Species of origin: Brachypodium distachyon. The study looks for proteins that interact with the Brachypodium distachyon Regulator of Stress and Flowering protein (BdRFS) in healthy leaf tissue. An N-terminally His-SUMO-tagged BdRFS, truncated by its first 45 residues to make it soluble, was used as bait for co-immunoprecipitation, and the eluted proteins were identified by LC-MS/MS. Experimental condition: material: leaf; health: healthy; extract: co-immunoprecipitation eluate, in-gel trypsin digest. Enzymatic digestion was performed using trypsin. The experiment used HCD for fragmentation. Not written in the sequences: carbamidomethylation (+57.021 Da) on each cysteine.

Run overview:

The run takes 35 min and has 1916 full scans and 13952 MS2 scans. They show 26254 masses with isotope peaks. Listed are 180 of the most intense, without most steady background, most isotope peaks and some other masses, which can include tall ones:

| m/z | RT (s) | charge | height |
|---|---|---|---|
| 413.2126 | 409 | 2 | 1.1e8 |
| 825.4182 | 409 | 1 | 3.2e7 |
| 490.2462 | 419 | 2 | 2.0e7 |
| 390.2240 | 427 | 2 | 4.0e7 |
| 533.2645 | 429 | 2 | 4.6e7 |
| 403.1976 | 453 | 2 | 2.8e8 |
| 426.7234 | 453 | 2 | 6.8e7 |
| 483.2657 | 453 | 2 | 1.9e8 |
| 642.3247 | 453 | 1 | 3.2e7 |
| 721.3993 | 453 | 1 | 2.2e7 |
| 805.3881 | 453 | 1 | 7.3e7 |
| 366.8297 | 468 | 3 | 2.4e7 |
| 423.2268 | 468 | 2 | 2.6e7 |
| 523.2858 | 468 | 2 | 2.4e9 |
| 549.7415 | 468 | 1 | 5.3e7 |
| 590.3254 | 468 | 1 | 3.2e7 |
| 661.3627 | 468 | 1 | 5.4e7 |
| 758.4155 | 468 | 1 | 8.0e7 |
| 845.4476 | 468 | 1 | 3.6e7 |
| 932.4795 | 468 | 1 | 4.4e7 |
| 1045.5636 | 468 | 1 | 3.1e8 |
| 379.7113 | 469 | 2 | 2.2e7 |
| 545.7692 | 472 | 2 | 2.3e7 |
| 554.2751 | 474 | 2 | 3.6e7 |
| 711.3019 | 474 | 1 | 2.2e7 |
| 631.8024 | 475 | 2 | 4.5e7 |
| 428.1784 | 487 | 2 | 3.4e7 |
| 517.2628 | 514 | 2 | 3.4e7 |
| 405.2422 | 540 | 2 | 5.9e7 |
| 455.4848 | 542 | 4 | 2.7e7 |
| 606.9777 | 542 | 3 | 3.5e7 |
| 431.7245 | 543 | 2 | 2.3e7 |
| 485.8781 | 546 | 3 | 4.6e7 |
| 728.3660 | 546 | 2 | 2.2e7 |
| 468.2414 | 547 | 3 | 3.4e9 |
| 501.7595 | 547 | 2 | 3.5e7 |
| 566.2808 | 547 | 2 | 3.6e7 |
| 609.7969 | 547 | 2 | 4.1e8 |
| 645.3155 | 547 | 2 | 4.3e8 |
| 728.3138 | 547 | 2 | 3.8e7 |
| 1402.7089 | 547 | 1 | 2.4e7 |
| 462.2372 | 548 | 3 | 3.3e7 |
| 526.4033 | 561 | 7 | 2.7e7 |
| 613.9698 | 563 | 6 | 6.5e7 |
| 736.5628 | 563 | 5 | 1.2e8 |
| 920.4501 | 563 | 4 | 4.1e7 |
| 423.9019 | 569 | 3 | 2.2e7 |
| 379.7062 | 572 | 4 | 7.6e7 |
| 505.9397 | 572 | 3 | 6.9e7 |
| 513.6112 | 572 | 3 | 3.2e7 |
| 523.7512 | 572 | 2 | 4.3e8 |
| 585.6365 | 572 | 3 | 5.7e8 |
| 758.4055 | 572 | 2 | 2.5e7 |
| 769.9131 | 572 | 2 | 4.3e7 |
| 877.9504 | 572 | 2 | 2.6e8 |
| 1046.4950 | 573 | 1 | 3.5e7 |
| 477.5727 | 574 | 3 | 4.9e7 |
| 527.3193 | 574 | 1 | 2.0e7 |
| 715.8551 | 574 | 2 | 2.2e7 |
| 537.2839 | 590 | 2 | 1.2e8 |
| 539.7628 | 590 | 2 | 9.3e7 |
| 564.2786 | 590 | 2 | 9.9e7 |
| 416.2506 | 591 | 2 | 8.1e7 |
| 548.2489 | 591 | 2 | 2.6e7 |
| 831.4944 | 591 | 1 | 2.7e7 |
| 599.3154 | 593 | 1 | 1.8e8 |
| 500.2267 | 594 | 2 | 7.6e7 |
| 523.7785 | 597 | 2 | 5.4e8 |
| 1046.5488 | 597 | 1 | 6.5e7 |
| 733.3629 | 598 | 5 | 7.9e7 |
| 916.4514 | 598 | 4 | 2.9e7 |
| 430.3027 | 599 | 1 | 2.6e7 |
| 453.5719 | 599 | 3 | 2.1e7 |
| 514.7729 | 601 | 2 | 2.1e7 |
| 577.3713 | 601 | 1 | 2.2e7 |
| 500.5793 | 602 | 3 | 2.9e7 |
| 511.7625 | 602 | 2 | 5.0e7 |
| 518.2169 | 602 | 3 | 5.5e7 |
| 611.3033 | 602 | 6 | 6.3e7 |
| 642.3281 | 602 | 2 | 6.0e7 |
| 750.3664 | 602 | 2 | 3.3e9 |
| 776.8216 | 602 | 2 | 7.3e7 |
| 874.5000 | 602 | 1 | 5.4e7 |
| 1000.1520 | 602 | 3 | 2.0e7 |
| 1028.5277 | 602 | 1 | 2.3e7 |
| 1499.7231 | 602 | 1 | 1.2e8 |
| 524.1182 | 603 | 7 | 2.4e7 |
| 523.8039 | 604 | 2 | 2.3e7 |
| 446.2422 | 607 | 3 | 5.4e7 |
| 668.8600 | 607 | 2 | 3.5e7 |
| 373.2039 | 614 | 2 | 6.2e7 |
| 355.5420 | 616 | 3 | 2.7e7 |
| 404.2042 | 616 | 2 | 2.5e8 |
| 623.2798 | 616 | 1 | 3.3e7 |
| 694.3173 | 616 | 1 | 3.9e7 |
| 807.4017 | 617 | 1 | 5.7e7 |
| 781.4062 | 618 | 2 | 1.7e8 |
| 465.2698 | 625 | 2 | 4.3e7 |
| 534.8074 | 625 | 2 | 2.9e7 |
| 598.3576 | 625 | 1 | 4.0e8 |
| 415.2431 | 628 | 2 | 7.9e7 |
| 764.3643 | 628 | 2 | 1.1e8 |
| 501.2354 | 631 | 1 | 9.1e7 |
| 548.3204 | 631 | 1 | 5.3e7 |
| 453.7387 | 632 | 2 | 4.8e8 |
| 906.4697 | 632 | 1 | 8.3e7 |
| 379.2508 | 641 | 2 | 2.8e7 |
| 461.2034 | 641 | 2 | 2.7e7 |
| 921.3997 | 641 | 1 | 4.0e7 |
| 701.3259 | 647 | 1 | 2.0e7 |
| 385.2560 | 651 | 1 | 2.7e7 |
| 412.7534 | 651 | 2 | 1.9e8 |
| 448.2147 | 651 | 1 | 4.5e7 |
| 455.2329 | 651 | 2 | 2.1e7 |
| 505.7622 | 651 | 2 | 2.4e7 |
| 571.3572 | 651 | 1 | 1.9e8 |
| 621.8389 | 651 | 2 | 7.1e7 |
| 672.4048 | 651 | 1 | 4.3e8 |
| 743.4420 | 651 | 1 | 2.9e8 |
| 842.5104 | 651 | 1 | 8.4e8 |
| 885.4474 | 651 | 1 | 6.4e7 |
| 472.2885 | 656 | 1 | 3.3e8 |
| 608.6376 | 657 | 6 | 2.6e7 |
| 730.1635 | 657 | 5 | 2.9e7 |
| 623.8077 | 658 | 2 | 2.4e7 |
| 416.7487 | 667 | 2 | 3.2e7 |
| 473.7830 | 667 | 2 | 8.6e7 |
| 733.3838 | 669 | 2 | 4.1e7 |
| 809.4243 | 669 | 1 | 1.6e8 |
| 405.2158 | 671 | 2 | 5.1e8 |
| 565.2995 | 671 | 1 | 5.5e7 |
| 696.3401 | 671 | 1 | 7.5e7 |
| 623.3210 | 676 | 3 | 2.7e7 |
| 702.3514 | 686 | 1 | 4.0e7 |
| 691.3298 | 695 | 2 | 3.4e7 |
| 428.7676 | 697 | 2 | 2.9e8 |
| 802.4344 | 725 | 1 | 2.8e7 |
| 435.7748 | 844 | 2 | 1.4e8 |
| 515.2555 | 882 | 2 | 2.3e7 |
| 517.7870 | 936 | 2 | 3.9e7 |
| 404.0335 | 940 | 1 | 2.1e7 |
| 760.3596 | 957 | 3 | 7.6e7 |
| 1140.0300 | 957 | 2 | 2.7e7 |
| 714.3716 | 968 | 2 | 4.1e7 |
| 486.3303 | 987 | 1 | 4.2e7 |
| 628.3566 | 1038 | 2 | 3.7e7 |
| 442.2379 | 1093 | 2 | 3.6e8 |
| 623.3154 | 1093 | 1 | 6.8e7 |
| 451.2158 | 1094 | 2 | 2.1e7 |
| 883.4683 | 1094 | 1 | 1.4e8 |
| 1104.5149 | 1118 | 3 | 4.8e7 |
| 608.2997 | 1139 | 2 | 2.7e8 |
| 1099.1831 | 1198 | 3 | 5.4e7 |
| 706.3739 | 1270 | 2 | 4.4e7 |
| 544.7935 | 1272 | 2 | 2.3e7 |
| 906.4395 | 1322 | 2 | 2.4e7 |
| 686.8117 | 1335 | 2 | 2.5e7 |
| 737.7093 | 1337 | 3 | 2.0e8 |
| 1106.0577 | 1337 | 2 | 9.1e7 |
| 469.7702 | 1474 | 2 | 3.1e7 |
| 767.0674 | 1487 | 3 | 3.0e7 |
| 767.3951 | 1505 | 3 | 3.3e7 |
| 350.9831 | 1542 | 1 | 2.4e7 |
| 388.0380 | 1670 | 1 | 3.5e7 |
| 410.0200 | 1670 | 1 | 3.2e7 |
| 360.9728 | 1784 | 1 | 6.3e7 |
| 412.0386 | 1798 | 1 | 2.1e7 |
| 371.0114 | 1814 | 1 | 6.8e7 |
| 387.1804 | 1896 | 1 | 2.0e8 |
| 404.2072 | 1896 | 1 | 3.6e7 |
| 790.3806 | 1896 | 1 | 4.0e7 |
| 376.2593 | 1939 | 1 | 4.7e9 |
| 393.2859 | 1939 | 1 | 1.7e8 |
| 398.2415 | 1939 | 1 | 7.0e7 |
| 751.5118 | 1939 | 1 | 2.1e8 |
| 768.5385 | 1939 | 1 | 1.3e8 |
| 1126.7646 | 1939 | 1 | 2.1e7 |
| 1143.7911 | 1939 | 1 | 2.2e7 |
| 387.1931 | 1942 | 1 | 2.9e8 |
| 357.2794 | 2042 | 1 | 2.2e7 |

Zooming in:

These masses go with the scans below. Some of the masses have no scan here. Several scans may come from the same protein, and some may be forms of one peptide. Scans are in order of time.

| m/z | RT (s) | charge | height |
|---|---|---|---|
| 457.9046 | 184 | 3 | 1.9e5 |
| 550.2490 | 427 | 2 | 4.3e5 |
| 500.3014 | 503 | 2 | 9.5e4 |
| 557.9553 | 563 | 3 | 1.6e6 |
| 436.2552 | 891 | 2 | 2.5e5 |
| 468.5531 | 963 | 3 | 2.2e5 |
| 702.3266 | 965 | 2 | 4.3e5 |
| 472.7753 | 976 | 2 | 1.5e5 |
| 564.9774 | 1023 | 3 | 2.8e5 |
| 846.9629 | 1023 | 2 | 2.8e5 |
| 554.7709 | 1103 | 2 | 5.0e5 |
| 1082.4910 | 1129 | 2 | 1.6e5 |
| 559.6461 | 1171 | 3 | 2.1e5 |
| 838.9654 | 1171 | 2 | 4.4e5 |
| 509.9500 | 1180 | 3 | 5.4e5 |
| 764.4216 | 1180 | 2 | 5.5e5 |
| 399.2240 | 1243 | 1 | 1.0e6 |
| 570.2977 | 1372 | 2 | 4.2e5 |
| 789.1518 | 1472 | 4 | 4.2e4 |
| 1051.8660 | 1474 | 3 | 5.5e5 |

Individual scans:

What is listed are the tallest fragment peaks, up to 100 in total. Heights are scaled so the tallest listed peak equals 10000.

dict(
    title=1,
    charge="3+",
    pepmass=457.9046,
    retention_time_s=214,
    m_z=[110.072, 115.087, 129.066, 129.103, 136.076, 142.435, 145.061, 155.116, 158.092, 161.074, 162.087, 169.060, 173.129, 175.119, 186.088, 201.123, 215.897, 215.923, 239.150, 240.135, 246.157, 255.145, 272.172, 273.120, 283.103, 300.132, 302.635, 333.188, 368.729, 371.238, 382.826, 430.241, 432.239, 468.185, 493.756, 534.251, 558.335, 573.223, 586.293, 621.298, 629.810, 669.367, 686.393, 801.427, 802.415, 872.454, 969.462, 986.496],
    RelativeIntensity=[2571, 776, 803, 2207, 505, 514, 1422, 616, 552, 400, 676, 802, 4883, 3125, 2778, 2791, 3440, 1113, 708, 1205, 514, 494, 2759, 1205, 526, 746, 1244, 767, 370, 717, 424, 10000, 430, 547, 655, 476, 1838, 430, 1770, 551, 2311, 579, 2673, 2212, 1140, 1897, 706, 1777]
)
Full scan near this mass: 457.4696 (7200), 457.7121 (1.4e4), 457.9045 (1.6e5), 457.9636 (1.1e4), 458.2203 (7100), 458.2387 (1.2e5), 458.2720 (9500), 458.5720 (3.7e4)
Peak labels: 175.12 -> y1 +R, 246.16 -> y2 +A, 333.19 -> y3 +S, 430.24 -> y4 +P, 558.34 -> y5 +K, 686.39 -> y6 +Q, 801.43 -> y7 +D, 872.45 -> y8 +A, 986.50 -> y9 +N, 493.76 -> y9^2+, 586.29 -> y11^2+ +GQ, 629.81 -> y12^2+ +S, 201.12 -> b2 +IS, 158.09 -> y1-17, 669.37 -> y6-17, 969.46 -> y9-17, 621.30 -> y12-17^2+, 240.14 -> b3-18, 173.13 -> a2, 145.06 -> internal-SG, 186.09 -> internal-GQ, 273.12 -> internal-SGQ, 300.13 -> internal-GQN
Likeliest peptide: ISGQNADQKPSAR
Conf.: 99%
Alternative assignments: -
From: RRM domain-containing protein (LOC100845610, I1I319)

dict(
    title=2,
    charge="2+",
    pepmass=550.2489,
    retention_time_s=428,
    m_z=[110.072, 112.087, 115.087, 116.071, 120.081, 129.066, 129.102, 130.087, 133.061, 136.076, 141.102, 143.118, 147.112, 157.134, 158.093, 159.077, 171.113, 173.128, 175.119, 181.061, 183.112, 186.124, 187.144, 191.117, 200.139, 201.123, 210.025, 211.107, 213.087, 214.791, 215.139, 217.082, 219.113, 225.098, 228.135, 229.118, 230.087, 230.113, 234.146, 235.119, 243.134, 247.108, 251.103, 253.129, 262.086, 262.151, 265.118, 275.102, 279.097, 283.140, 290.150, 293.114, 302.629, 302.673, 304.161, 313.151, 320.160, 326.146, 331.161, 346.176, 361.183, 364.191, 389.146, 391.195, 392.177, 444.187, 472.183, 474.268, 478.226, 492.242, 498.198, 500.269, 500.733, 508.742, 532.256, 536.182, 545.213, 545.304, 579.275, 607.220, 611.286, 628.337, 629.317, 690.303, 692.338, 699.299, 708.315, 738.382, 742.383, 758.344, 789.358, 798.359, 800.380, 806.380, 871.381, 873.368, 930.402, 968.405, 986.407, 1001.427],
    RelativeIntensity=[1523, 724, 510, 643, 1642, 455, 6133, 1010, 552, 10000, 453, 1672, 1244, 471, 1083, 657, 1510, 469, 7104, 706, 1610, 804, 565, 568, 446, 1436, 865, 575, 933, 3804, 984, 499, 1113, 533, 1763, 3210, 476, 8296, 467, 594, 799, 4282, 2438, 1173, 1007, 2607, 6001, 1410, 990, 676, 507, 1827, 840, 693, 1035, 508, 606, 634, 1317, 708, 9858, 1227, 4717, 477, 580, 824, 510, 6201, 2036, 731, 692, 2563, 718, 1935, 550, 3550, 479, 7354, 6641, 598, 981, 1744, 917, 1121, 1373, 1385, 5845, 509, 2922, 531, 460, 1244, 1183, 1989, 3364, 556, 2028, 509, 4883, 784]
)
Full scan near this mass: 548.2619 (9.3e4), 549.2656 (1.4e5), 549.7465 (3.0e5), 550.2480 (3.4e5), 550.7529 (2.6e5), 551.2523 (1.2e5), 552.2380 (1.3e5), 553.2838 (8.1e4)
Peak labels: 175.12 -> y1 +R, 262.15 -> y2 +S, 391.20 -> y3 +E, 478.23 -> y4 +S, 579.28 -> y5 +T, 708.32 -> y6 +E, 871.38 -> y7 +Y, 986.41 -> y8 +N(+0.98), 229.12 -> b2 +LN(+0.98), 392.18 -> b3 +Y, 158.09 -> y1-17, 690.30 -> y6-18, 968.41 -> y8-18, 211.11 -> b2-18, 201.12 -> a2, 364.19 -> a3, 112.09 -> imm(R-17), 136.08 -> imm(Y)
Likeliest peptide: LN(+0.98)YETSESR
Conf.: 99%
Alternative assignments: -
From: RRM domain-containing protein (LOC100845610, I1I319)

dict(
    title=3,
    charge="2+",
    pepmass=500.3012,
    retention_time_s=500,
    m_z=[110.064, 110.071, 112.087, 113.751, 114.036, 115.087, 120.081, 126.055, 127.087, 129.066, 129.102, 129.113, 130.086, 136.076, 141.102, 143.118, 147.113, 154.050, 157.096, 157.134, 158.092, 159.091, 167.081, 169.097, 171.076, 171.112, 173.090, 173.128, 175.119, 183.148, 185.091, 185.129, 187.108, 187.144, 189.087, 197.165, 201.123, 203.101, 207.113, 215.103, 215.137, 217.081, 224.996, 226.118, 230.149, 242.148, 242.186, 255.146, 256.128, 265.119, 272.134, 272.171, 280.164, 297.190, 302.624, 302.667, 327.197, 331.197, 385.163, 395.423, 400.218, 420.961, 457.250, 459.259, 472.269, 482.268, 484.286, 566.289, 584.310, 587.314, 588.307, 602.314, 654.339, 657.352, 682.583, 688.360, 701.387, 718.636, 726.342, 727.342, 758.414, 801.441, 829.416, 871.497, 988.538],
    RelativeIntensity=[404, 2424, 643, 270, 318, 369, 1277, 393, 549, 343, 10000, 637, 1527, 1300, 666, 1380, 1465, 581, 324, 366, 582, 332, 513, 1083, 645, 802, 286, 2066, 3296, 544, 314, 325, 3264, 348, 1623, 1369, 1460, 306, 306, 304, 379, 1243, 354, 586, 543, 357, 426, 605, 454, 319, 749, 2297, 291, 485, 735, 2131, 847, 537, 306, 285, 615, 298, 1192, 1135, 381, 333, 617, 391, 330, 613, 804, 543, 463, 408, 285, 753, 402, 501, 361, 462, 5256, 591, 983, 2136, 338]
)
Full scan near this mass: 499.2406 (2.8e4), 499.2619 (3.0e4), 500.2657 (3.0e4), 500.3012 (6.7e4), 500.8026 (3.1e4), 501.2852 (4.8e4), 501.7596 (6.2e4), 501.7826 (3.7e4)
Peak labels: 175.12 -> y1 +R, 459.26 -> y4 +NIG, 588.31 -> y5 +E, 701.39 -> y6 +I, 758.41 -> y7 +G, 871.50 -> y8 +I, 242.19 -> b2 +KI, 158.09 -> y1-17, 112.09 -> imm(R-17), 129.11 -> imm(R)
Likeliest peptide: KIGIENIGR
Conf.: 99%
Alternative assignments: -
From: ATP synthase subunit alpha, chloroplastic (atpA, A0A1S5QLE9)

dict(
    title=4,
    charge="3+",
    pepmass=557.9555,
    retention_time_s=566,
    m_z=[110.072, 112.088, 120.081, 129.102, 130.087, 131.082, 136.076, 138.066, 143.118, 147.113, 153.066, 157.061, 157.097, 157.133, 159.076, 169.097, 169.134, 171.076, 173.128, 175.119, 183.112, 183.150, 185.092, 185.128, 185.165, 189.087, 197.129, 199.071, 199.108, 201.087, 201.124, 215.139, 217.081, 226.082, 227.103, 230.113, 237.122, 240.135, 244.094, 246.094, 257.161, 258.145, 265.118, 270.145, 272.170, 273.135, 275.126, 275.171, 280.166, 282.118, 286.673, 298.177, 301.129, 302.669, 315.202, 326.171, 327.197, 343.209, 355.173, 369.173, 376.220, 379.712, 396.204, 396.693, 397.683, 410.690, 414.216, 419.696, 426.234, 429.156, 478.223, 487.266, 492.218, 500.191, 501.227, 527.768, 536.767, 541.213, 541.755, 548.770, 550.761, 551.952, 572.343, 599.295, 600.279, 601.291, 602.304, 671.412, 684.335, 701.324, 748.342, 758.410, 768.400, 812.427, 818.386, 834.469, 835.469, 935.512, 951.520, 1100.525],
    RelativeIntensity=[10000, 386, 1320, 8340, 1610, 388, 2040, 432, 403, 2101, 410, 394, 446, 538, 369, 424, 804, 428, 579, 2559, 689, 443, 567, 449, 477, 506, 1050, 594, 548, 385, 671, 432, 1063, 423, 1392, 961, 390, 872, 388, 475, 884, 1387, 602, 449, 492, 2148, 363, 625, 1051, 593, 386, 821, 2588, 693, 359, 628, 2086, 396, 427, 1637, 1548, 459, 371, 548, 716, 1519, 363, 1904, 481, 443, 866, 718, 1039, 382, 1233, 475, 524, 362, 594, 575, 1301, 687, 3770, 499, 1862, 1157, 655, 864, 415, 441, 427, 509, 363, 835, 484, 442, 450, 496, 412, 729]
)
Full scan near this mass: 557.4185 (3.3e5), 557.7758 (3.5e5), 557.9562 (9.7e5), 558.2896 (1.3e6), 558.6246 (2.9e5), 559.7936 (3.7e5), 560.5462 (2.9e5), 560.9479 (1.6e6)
Peak labels: 147.11 -> y1 +K, 275.17 -> y2 +Q, 376.22 -> y3 +T, 572.34 -> y5 +PV, 286.67 -> y5^2+, 671.41 -> y6 +V, 834.47 -> y7 +Y, 935.51 -> y8 +T, 301.13 -> b2 +HY, 414.22 -> b3 +I, 600.28 -> b5 +GE, 369.17 -> b6^2+ +H, 419.70 -> b7^2+ +T, 501.23 -> b8^2+ +Y, 1100.53 -> b9 +V, 550.76 -> b9^2+, 599.30 -> b10^2+ +P, 129.10 -> y1-18, 130.09 -> y1-17, 257.16 -> y2-18, 258.15 -> y2-17, 327.20 -> y6-18^2+, 396.20 -> b3-18, 410.69 -> b7-18^2+, 492.22 -> b8-18^2+, 541.76 -> b9-18^2+, 273.14 -> a2, 551.95 -> precursor-18^3+, 169.13 -> internal-VP-28, 173.13 -> internal-VT-28, 183.11 -> internal-VT-18, 197.13 -> internal-VP, 201.12 -> internal-VT, 230.11 -> internal-TQ, 237.12 -> internal-TY-28, 265.12 -> internal-TY, 280.17 -> internal-PVT-18, 298.18 -> internal-PVT, 426.23 -> internal-PVTQ, 110.07 -> imm(H), 136.08 -> imm(Y), 835.47 -> y7 isotope
Likeliest peptide: HYIGEHTYVPVTQK
Conf.: 99%
Alternative assignments: -
From: Peptidase A1 domain-containing protein (BRADI_2g16160v3, A0A0Q3K257)

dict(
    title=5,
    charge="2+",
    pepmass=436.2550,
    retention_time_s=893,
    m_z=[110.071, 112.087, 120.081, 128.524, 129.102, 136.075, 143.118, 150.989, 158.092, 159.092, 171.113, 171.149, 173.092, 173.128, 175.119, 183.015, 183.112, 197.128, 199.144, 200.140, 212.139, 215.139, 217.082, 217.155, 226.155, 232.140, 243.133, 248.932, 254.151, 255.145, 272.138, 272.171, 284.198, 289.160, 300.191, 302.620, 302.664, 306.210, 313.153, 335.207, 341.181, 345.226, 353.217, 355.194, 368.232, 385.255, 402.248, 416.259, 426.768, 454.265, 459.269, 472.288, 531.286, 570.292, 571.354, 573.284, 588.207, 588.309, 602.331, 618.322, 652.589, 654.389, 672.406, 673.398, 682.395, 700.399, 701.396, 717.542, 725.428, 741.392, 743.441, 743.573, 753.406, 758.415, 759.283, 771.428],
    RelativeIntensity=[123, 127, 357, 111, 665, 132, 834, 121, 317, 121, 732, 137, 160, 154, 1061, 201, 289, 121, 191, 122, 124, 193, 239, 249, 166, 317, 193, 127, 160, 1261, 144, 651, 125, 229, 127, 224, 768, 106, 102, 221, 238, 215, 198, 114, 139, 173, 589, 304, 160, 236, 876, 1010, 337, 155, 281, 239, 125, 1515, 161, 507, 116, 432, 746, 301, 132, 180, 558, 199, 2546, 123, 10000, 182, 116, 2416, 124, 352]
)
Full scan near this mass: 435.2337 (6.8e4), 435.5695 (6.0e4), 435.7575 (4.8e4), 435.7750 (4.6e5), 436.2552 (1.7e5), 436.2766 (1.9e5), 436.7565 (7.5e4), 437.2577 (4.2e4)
Relative to scan 3, the neutral mass is about 128.09 Da lighter. The peaks in common include scan 3's y1, y4, y5, y6 and y7.
Peak labels: 175.12 -> y1 +R, 232.14 -> y2 +G, 345.23 -> y3 +I, 459.27 -> y4 +N, 588.31 -> y5 +E, 701.40 -> y6 +I, 758.42 -> y7 +G, 171.11 -> b2 +IG, 284.20 -> b3 +I, 158.09 -> y1-17, 570.29 -> y5-18, 741.39 -> y7-17, 143.12 -> a2, 112.09 -> imm(R-17)
Likeliest peptide: IGIENIGR
Conf.: 99%
Alternative assignments: -
From: ATP synthase subunit alpha, chloroplastic (atpA, A0A1S5QLE9)

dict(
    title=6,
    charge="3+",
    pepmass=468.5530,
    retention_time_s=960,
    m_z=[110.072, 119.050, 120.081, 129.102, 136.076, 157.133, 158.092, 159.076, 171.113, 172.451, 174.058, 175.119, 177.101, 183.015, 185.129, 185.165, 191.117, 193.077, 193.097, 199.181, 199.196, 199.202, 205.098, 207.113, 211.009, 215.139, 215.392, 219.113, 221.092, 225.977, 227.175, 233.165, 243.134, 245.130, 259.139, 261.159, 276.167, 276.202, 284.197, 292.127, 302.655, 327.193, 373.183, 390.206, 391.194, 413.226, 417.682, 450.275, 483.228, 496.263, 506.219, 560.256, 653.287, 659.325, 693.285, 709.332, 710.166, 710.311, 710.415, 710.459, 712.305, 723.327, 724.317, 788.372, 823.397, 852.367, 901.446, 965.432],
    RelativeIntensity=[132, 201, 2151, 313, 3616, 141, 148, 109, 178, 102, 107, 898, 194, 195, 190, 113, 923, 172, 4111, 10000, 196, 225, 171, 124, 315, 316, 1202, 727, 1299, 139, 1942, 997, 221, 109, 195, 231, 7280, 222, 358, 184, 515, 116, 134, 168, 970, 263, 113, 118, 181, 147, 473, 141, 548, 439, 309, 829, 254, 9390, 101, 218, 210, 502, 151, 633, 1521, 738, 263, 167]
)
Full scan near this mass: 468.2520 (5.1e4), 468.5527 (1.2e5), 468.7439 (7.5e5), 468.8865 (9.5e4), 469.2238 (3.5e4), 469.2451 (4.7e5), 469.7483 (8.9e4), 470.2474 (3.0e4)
Peak labels: 175.12 -> y1 +R, 276.17 -> y2 +T, 413.23 -> y3 +H, 207.11 -> y3^2+, 560.26 -> y4 +M(+15.99), 723.33 -> y5 +Y, 852.37 -> y6 +E, 483.23 -> y7^2+ +I, 221.09 -> b2 +GY, 292.13 -> b3 +A, 158.09 -> y1-17, 259.14 -> y2-17, 496.26 -> y4-64, 659.33 -> y5-64, 788.37 -> y6-64, 417.68 -> y6-18^2+, 901.45 -> y7-64, 193.10 -> a2, 110.07 -> imm(H), 120.08 -> imm(F), 136.08 -> imm(Y)
Likeliest peptide: GYAFIEYM(+15.99)HTR
Conf.: 99%
Alternative assignments: -
From: RRM domain-containing protein (LOC100845610, I1I319)

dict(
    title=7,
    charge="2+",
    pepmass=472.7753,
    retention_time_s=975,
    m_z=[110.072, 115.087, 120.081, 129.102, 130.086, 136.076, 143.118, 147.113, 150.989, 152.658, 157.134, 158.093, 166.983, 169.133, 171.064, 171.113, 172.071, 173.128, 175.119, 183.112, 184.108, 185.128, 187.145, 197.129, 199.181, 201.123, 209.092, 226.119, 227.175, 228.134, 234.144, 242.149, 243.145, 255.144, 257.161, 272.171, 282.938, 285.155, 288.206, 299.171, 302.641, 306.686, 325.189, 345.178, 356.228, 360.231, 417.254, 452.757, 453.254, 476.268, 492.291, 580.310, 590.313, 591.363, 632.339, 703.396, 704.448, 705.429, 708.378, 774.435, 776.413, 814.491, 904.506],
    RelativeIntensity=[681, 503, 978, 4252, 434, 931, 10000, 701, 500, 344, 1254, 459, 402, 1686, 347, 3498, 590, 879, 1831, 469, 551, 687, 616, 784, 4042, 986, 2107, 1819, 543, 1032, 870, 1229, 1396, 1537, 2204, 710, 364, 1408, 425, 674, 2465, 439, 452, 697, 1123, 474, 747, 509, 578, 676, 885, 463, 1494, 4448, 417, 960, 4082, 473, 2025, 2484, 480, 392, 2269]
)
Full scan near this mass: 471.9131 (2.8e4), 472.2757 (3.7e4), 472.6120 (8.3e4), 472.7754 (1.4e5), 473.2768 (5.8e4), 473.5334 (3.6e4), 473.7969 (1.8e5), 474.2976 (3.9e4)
Peak labels: 147.11 -> y1 +K, 234.14 -> y2 +S, 476.27 -> y4 +LE, 590.31 -> y5 +N, 703.40 -> y6 +L, 774.44 -> y7 +A, 171.11 -> b2 +GI, 242.15 -> b3 +A, 129.10 -> y1-18, 130.09 -> y1-17, 345.18 -> y3-18, 143.12 -> a2, 299.17 -> internal-ALN
Likeliest peptide: GIALNLESK
Conf.: 90%
Alternative assignments: -
From: ATP synthase subunit alpha, chloroplastic (atpA, A0A1S5QLE9)

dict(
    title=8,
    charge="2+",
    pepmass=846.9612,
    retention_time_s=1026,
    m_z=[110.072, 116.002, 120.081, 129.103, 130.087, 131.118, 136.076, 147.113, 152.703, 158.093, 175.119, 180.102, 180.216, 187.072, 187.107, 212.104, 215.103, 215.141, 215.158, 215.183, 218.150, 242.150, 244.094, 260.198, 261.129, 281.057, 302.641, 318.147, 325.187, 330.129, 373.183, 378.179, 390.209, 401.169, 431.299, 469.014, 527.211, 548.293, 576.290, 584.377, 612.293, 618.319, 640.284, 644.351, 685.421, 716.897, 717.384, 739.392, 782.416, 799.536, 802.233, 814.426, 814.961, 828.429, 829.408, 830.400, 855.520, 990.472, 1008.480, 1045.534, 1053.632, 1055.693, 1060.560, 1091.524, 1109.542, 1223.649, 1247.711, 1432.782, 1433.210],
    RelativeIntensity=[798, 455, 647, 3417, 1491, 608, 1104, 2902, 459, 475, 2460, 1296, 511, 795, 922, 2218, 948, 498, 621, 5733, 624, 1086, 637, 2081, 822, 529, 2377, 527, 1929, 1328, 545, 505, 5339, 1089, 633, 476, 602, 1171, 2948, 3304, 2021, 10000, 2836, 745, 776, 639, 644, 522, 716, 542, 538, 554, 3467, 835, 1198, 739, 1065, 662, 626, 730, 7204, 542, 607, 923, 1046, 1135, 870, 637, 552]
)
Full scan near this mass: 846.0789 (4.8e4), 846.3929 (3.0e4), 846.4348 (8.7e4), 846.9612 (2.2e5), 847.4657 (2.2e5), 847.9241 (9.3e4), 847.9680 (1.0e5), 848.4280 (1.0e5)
Peak labels: 147.11 -> y1 +K, 260.20 -> y2 +L, 584.38 -> y5 +PNL, 685.42 -> y6 +T, 855.52 -> y8 +GL, 1053.63 -> y10 +PT, 1247.71 -> y12 +GH, 1432.78 -> y14 +GQ, 716.90 -> y14^2+, 261.13 -> b2 +LM(+15.99), 318.15 -> b3 +G, 640.28 -> b6 +QGH, 1008.48 -> b10, 1109.54 -> b11 +T, 129.10 -> y1-18, 130.09 -> y1-17, 576.29 -> b6-64, 990.47 -> b10-18, 1091.52 -> b11-18, 612.29 -> a6, 814.96 -> precursor-64^2+, 325.19 -> internal-PNL, 110.07 -> imm(H)
Likeliest peptide: LM(+15.99)GQGHPTGLTPNLLK
Conf.: 99%
Alternative assignments: -
From: RRM domain-containing protein (LOC100845610, I1I319)

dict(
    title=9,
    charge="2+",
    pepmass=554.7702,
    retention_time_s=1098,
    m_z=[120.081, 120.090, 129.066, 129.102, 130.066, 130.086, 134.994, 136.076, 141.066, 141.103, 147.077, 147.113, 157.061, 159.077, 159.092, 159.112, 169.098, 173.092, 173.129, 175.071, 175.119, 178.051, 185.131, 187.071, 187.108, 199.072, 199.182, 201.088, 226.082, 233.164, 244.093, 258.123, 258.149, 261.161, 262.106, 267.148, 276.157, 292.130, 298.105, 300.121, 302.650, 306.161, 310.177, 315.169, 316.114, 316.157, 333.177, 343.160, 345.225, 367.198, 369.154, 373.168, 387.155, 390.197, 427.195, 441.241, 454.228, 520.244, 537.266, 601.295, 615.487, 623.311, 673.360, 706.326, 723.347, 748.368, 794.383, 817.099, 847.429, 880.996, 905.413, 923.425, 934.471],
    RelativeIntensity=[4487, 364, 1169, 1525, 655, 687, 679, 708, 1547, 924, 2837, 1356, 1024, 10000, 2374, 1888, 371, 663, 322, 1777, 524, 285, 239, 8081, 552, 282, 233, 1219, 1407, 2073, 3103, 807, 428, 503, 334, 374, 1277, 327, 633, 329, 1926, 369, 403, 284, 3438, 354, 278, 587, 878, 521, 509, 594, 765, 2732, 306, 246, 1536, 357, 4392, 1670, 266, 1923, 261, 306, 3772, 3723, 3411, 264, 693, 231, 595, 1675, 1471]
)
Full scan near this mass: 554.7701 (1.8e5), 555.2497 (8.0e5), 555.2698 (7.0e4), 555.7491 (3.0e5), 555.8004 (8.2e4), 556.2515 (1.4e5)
Peak labels: 147.11 -> y1 +K, 310.18 -> y2 +Y, 367.20 -> y3 +G, 454.23 -> y4 +S, 601.30 -> y5 +F, 748.37 -> y6 +F, 847.43 -> y7 +V, 934.47 -> y8 +S, 175.07 -> b2 +SS, 262.11 -> b3 +S, 129.10 -> y1-18, 130.09 -> y1-17, 157.06 -> b2-18, 244.09 -> b3-18, 343.16 -> b4-18, 147.08 -> a2, 292.13 -> internal-FSG, 120.08 -> imm(F), 136.08 -> imm(Y)
Likeliest peptide: SSSVFFSGYK
Conf.: 99%
Alternative assignments: -
From: C2H2-type domain-containing protein (LOC100835633, I1HFN9)

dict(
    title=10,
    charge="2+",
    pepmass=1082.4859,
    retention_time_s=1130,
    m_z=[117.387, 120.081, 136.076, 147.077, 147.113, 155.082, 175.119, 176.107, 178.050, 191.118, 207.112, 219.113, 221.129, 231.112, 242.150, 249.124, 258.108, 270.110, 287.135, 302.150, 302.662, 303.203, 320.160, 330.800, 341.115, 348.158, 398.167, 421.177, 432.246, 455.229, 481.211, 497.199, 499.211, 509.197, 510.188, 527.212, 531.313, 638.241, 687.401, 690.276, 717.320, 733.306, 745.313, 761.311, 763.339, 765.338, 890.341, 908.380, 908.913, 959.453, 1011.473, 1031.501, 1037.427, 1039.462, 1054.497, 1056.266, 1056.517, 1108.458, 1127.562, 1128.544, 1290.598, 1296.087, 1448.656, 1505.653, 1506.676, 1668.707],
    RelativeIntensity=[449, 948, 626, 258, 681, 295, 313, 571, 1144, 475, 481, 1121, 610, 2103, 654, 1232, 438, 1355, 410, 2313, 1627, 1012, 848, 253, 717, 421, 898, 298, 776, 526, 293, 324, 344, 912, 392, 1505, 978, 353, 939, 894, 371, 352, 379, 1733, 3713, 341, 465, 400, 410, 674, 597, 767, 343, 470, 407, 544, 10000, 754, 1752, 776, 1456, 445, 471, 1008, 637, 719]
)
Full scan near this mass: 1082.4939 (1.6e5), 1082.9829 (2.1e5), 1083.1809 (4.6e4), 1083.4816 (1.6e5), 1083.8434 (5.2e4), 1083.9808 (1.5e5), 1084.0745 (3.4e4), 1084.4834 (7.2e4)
Peak labels: 175.12 -> y1 +R, 763.34 -> y6, 959.45 -> y8 +PV, 1056.52 -> y9 +P, 1127.56 -> y10 +A, 1290.60 -> y11 +Y, 908.91 -> y16^2+, 219.11 -> b2 +FA, 348.16 -> b3 +E, 745.31 -> b7, 1037.43 -> b9 +EY, 1108.46 -> b10 +A, 191.12 -> a2, 320.16 -> a3, 717.32 -> a7, 270.11 -> internal-PGD, 398.17 -> internal-PGDQ, 527.21 -> internal-PGDQE, 690.28 -> internal-PGDQEY, 120.08 -> imm(F), 136.08 -> imm(Y)
Likeliest peptide: FAEPGDQEYAPPVPTCETR
Conf.: 99%
Alternative assignments: -
From: RRM domain-containing protein (LOC100845610, I1I319)

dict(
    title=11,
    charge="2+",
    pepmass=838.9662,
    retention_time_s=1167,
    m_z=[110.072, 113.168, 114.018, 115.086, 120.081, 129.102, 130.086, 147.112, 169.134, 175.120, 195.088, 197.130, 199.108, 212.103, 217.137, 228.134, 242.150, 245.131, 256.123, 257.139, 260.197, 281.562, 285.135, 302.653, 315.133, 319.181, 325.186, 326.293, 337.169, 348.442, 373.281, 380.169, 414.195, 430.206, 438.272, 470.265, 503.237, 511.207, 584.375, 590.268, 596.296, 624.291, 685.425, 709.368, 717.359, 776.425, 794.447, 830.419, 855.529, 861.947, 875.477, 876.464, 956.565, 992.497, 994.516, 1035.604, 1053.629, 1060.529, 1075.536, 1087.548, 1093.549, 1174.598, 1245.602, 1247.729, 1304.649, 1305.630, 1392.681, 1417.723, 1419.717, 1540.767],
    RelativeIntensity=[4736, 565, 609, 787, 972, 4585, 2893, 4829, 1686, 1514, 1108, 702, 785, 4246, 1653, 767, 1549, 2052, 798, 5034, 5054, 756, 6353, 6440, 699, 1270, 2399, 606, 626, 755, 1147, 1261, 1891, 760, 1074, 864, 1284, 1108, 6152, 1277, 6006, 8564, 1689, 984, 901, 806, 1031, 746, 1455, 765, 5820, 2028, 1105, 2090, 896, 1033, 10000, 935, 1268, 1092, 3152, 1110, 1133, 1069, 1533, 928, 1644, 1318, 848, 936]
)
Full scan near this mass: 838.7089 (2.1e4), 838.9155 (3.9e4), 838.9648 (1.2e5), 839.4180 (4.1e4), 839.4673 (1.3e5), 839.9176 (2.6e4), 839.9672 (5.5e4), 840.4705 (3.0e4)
Compared with scan 8, the neutral mass is about 15.99 Da lighter. Shared peaks include that scan's y1, y2, y5, y6, y8 and y10. Moved by the same mass: scan 8's b2 to 245.13, b6 to 624.29, b10 to 992.50, b11 to 1093.55.
Peak labels: 147.11 -> y1 +K, 260.20 -> y2 +L, 373.28 -> y3 +L, 584.38 -> y5 +PN, 685.43 -> y6 +T, 855.53 -> y8 +GL, 1053.63 -> y10 +PT, 245.13 -> b2 +LM, 430.21 -> b4 +GQ, 624.29 -> b6 +GH, 992.50 -> b10, 1093.55 -> b11 +T, 1304.65 -> b13 +PN, 1417.72 -> b14 +L, 709.37 -> b14^2+, 129.10 -> y1-18, 130.09 -> y1-17, 1075.54 -> b11-18, 217.14 -> a2, 596.30 -> a6, 195.09 -> internal-GH, 199.11 -> internal-PT, 212.10 -> internal-PN, 228.13 -> internal-NL, 325.19 -> internal-PNL, 380.17 -> internal-GQGH, 438.27 -> internal-PNLL, 110.07 -> imm(H)
Likeliest peptide: LMGQGHPTGLTPNLLK
Conf.: 99%
Alternative assignments: -
From: RRM domain-containing protein (LOC100845610, I1I319)

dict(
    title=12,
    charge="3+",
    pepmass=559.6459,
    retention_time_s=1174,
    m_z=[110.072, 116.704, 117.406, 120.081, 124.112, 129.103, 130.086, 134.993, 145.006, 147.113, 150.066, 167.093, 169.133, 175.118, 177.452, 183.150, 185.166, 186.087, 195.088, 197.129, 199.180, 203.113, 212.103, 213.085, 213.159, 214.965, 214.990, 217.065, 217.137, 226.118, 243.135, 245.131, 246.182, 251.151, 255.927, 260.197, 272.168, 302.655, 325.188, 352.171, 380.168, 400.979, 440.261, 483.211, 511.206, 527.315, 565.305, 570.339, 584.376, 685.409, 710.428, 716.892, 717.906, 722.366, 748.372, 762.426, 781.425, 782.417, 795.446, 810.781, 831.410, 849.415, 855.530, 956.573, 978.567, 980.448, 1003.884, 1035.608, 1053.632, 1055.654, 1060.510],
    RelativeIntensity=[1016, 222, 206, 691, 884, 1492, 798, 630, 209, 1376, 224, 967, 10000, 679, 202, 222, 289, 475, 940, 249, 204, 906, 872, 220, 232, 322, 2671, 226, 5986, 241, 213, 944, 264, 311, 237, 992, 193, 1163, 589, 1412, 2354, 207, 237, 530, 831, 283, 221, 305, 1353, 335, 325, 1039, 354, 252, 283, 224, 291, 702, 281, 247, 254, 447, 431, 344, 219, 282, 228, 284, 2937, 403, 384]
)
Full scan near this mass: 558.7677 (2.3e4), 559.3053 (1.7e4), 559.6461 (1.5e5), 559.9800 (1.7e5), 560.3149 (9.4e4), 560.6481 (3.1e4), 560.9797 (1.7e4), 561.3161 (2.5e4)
The same neutral mass as scan 11, in a different charge state and at about the same time. The peaks in common include that scan's b2, y1, y2, y5, y8 and y10.
Peak labels: 147.11 -> y1 +K, 260.20 -> y2 +L, 584.38 -> y5 +PNL, 855.53 -> y8 +GLT, 956.57 -> y9 +T, 1053.63 -> y10 +P, 527.32 -> y10^2+, 716.89 -> y14^2+, 782.42 -> y15^2+ +M, 245.13 -> b2 +LM, 129.10 -> y1-18, 130.09 -> y1-17, 1035.61 -> y10-18, 352.17 -> b7-18^2+, 217.14 -> a2, 325.19 -> internal-PNL, 380.17 -> internal-GQGH, 110.07 -> imm(H)
Likeliest peptide: LMGQGHPTGLTPNLLK
Conf.: 99%
Alternative assignments: -
From: RRM domain-containing protein (LOC100845610, I1I319)

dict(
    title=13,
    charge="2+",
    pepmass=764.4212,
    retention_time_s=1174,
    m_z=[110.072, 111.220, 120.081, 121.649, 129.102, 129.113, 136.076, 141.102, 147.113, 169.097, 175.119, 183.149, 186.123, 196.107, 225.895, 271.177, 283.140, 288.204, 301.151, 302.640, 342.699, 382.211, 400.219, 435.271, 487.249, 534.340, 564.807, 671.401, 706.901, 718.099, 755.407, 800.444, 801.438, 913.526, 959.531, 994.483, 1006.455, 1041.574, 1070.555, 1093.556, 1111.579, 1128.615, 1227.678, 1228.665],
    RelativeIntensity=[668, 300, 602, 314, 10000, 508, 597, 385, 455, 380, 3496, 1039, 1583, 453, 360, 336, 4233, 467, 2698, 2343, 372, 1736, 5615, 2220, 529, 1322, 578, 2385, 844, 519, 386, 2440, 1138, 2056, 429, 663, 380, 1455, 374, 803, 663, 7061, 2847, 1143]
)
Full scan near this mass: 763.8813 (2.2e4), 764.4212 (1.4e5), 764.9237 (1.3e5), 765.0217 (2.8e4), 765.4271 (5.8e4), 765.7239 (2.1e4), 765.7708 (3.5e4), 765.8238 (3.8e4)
Peak labels: 175.12 -> y1 +R, 288.20 -> y2 +I, 435.27 -> y3 +F, 534.34 -> y4 +V, 671.40 -> y5 +H, 800.44 -> y6 +E, 913.53 -> y7 +L, 1041.57 -> y8 +Q, 1128.62 -> y9 +S, 564.81 -> y9^2+, 1227.68 -> y10 +V, 706.90 -> y12^2+ +GK, 301.15 -> b3 +DGK, 400.22 -> b4 +V, 487.25 -> b5 +S, 994.48 -> b9, 1093.56 -> b10 +V, 271.18 -> y2-17, 1111.58 -> y9-17, 283.14 -> b3-18, 382.21 -> b4-18, 755.41 -> precursor-18^2+, 186.12 -> internal-GK, 110.07 -> imm(H), 120.08 -> imm(F), 129.11 -> imm(R)
Likeliest peptide: DGKVSQLEHVFIR
Conf.: 99%
Alternative assignments: -
From: Small nuclear ribonucleoprotein Sm D3 (LOC100821324, I1HW00)

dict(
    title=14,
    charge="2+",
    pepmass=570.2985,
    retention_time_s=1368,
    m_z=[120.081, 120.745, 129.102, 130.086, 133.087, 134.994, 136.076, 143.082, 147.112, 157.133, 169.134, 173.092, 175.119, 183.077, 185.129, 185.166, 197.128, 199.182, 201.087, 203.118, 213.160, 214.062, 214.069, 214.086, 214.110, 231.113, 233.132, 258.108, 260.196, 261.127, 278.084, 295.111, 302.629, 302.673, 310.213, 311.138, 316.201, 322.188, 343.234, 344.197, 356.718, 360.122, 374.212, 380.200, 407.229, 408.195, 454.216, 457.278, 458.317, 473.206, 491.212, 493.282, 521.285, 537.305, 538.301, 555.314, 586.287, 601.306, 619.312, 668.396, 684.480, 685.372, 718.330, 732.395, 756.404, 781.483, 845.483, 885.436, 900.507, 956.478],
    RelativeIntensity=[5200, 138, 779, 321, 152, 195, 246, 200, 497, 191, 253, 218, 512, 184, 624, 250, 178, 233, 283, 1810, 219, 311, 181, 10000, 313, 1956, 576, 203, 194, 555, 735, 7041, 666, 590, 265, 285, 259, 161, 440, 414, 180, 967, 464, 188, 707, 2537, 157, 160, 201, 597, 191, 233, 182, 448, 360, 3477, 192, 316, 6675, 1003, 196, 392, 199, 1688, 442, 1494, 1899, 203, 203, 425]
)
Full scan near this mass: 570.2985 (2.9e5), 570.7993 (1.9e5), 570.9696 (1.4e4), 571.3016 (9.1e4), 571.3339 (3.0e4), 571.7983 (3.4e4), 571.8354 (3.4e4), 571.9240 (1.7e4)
Peak labels: 147.11 -> y1 +K, 260.20 -> y2 +L, 407.23 -> y3 +M(+15.99), 619.31 -> y5 +PD, 732.40 -> y6 +I, 845.48 -> y7 +I, 295.11 -> b2 +FM(+15.99), 408.20 -> b3 +I, 521.29 -> b4 +I, 129.10 -> y1-18, 130.09 -> y1-17, 343.23 -> y3-64, 555.31 -> y5-64, 601.31 -> y5-18, 668.40 -> y6-64, 781.48 -> y7-64, 231.11 -> b2-64, 344.20 -> b3-64, 457.28 -> b4-64, 380.20 -> a3, 493.28 -> a4, 233.13 -> internal-M(+15.99)I-28, 261.13 -> internal-M(+15.99)I, 360.12 -> internal-PDM(+15.99), 374.21 -> internal-M(+15.99)II, 473.21 -> internal-IPDM(+15.99), 120.08 -> imm(F)
Likeliest peptide: FM(+15.99)IIPDM(+15.99)LK
Conf.: 99%
Alternative assignments: -
From: Small nuclear ribonucleoprotein Sm D3 (LOC100821324, I1HW00)

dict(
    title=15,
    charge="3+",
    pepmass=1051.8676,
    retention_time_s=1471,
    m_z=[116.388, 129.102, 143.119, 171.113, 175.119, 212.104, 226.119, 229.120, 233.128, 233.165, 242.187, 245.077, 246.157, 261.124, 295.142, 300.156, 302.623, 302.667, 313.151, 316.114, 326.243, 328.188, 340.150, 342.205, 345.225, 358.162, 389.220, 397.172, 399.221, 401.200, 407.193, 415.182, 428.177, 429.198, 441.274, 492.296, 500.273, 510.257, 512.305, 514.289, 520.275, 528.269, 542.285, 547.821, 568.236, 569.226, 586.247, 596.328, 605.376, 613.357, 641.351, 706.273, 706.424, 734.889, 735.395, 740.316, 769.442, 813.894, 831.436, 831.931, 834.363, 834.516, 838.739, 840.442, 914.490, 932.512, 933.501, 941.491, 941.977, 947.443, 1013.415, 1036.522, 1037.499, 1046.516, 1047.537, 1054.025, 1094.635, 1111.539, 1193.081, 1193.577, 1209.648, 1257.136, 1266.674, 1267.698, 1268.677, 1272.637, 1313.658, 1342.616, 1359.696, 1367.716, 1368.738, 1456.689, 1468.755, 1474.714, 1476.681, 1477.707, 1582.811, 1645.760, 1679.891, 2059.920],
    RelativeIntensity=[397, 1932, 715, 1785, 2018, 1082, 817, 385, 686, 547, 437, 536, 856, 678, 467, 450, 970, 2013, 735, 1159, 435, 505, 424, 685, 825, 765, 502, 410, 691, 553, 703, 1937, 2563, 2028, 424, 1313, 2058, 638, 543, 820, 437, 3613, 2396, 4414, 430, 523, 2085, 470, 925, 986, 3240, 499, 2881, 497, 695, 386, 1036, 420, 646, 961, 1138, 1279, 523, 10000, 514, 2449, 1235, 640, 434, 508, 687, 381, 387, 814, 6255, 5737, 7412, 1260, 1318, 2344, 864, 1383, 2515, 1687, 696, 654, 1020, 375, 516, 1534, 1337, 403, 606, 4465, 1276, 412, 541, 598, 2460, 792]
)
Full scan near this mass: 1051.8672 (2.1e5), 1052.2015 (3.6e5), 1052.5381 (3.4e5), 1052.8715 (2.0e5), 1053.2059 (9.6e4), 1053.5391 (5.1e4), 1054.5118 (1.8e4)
Peak labels: 175.12 -> y1 +R, 246.16 -> y2 +A, 345.23 -> y3 +V, 492.30 -> y4 +F, 605.38 -> y5 +L, 706.42 -> y6 +T, 834.52 -> y7 +K, 1094.64 -> y9 +PY, 547.82 -> y9^2+, 1209.65 -> y10 +D, 1266.67 -> y11 +G, 1367.72 -> y12 +T, 1468.76 -> y13 +T, 734.89 -> y13^2+, 1582.81 -> y14 +N, 1679.89 -> y15 +P, 840.44 -> y15^2+, 1054.03 -> y19^2+, 1111.54 -> y20^2+ +D, 1193.08 -> y21^2+ +Y, 1257.14 -> y22^2+ +K, 1313.66 -> y23^2+ +L, 171.11 -> b2 +VA, 300.16 -> b3 +E, 415.18 -> b4 +D, 528.27 -> b5 +L, 641.35 -> b6 +L, 769.44 -> b7 +K, 932.51 -> b8 +Y, 1047.54 -> b9 +D, 1272.64 -> b11 +PQ, 1359.70 -> b12 +S, 1474.71 -> b13 +D, 2059.92 -> b19, 596.33 -> y10-18^2+, 831.44 -> y15-18^2+, 831.93 -> y15-17^2+, 397.17 -> b4-18, 510.26 -> b5-18, 914.49 -> b8-18, 1456.69 -> b13-18, 143.12 -> a2, 500.27 -> a5, 613.36 -> a6, 212.10 -> internal-PN, 226.12 -> internal-PQ, 229.12 -> internal-DL, 233.13 -> internal-PY-28, 242.19 -> internal-LK, 245.08 -> internal-ED, 261.12 -> internal-PY, 295.14 -> internal-PQS-18, 313.15 -> internal-PQS, 316.11 -> internal-AED, 340.15 -> internal-EDL-18, 342.21 -> internal-DLL, 358.16 -> internal-EDL, 389.22 -> internal-PYK, 407.19 -> internal-KYD, 428.18 -> internal-DPQS, 429.20 -> internal-AEDL, 520.28 -> internal-LKYD, 586.25 -> internal-PNTTGD, 735.40 -> y13^2+ isotope, 1193.58 -> y21^2+ isotope
Likeliest peptide: VAEDLLKYDPQSDPNTTGDPYKTLFVAR
Conf.: 99%
Alternative assignments: -
From: RRM domain-containing protein (LOC100845610, I1I319)

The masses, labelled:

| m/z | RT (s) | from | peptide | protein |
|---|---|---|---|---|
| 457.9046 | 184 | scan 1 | ISGQNADQKPSAR | RRM domain-containing protein (I1I319) |
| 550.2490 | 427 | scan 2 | LN(+0.98)YETSESR | RRM domain-containing protein (I1I319) |
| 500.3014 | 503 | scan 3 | KIGIENIGR | atpA |
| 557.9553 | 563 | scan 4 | HYIGEHTYVPVTQK | Peptidase A1 domain-containing protein (A0A0Q3K257) |
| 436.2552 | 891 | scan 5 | IGIENIGR | atpA |
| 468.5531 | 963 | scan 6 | GYAFIEYM(+15.99)HTR | RRM domain-containing protein (I1I319) |
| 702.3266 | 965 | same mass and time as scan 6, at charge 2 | GYAFIEYM(+15.99)HTR | RRM domain-containing protein (I1I319) |
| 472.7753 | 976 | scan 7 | GIALNLESK | atpA |
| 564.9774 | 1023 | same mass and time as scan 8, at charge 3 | LM(+15.99)GQGHPTGLTPNLLK | RRM domain-containing protein (I1I319) |
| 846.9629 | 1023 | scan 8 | LM(+15.99)GQGHPTGLTPNLLK | RRM domain-containing protein (I1I319) |
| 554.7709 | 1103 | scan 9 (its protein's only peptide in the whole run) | SSSVFFSGYK | C2H2-type domain-containing protein (I1HFN9) (rests on one peptide) |
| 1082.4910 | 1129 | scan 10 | FAEPGDQEYAPPVPTCETR | RRM domain-containing protein (I1I319) |
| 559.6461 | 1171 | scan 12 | LMGQGHPTGLTPNLLK | RRM domain-containing protein (I1I319) |
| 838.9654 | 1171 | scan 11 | LMGQGHPTGLTPNLLK | RRM domain-containing protein (I1I319) |
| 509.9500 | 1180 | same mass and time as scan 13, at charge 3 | DGKVSQLEHVFIR | Small nuclear ribonucleoprotein Sm D3 (I1HW00) |
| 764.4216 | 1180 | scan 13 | DGKVSQLEHVFIR | Small nuclear ribonucleoprotein Sm D3 (I1HW00) |
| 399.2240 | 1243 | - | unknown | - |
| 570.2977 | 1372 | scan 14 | FM(+15.99)IIPDM(+15.99)LK | Small nuclear ribonucleoprotein Sm D3 (I1HW00) |
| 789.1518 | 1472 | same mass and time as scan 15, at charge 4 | VAEDLLKYDPQSDPNTTGDPYKTLFVAR | RRM domain-containing protein (I1I319) |
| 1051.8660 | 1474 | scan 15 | VAEDLLKYDPQSDPNTTGDPYKTLFVAR | RRM domain-containing protein (I1I319) |

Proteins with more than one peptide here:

- Scans 1, 2, 6, 8, 10, 11, 12 and 15: 6 peptides of RRM domain-containing protein (LOC100845610, I1I319). These scans cover residues 34-49, 81-99, 118-154, 181-191 and 237-249 of its 475 residues.
- Scans 3, 5 and 7: 3 peptides of ATP synthase subunit alpha, chloroplastic (atpA, A0A1S5QLE9). These scans cover residues 23-31 and 62-70 of its 507 residues.
- Scans 13 and 14: 2 peptides of Small nuclear ribonucleoprotein Sm D3 (LOC100821324, I1HW00). These scans cover residues 54-66 and 72-80 of its 134 residues.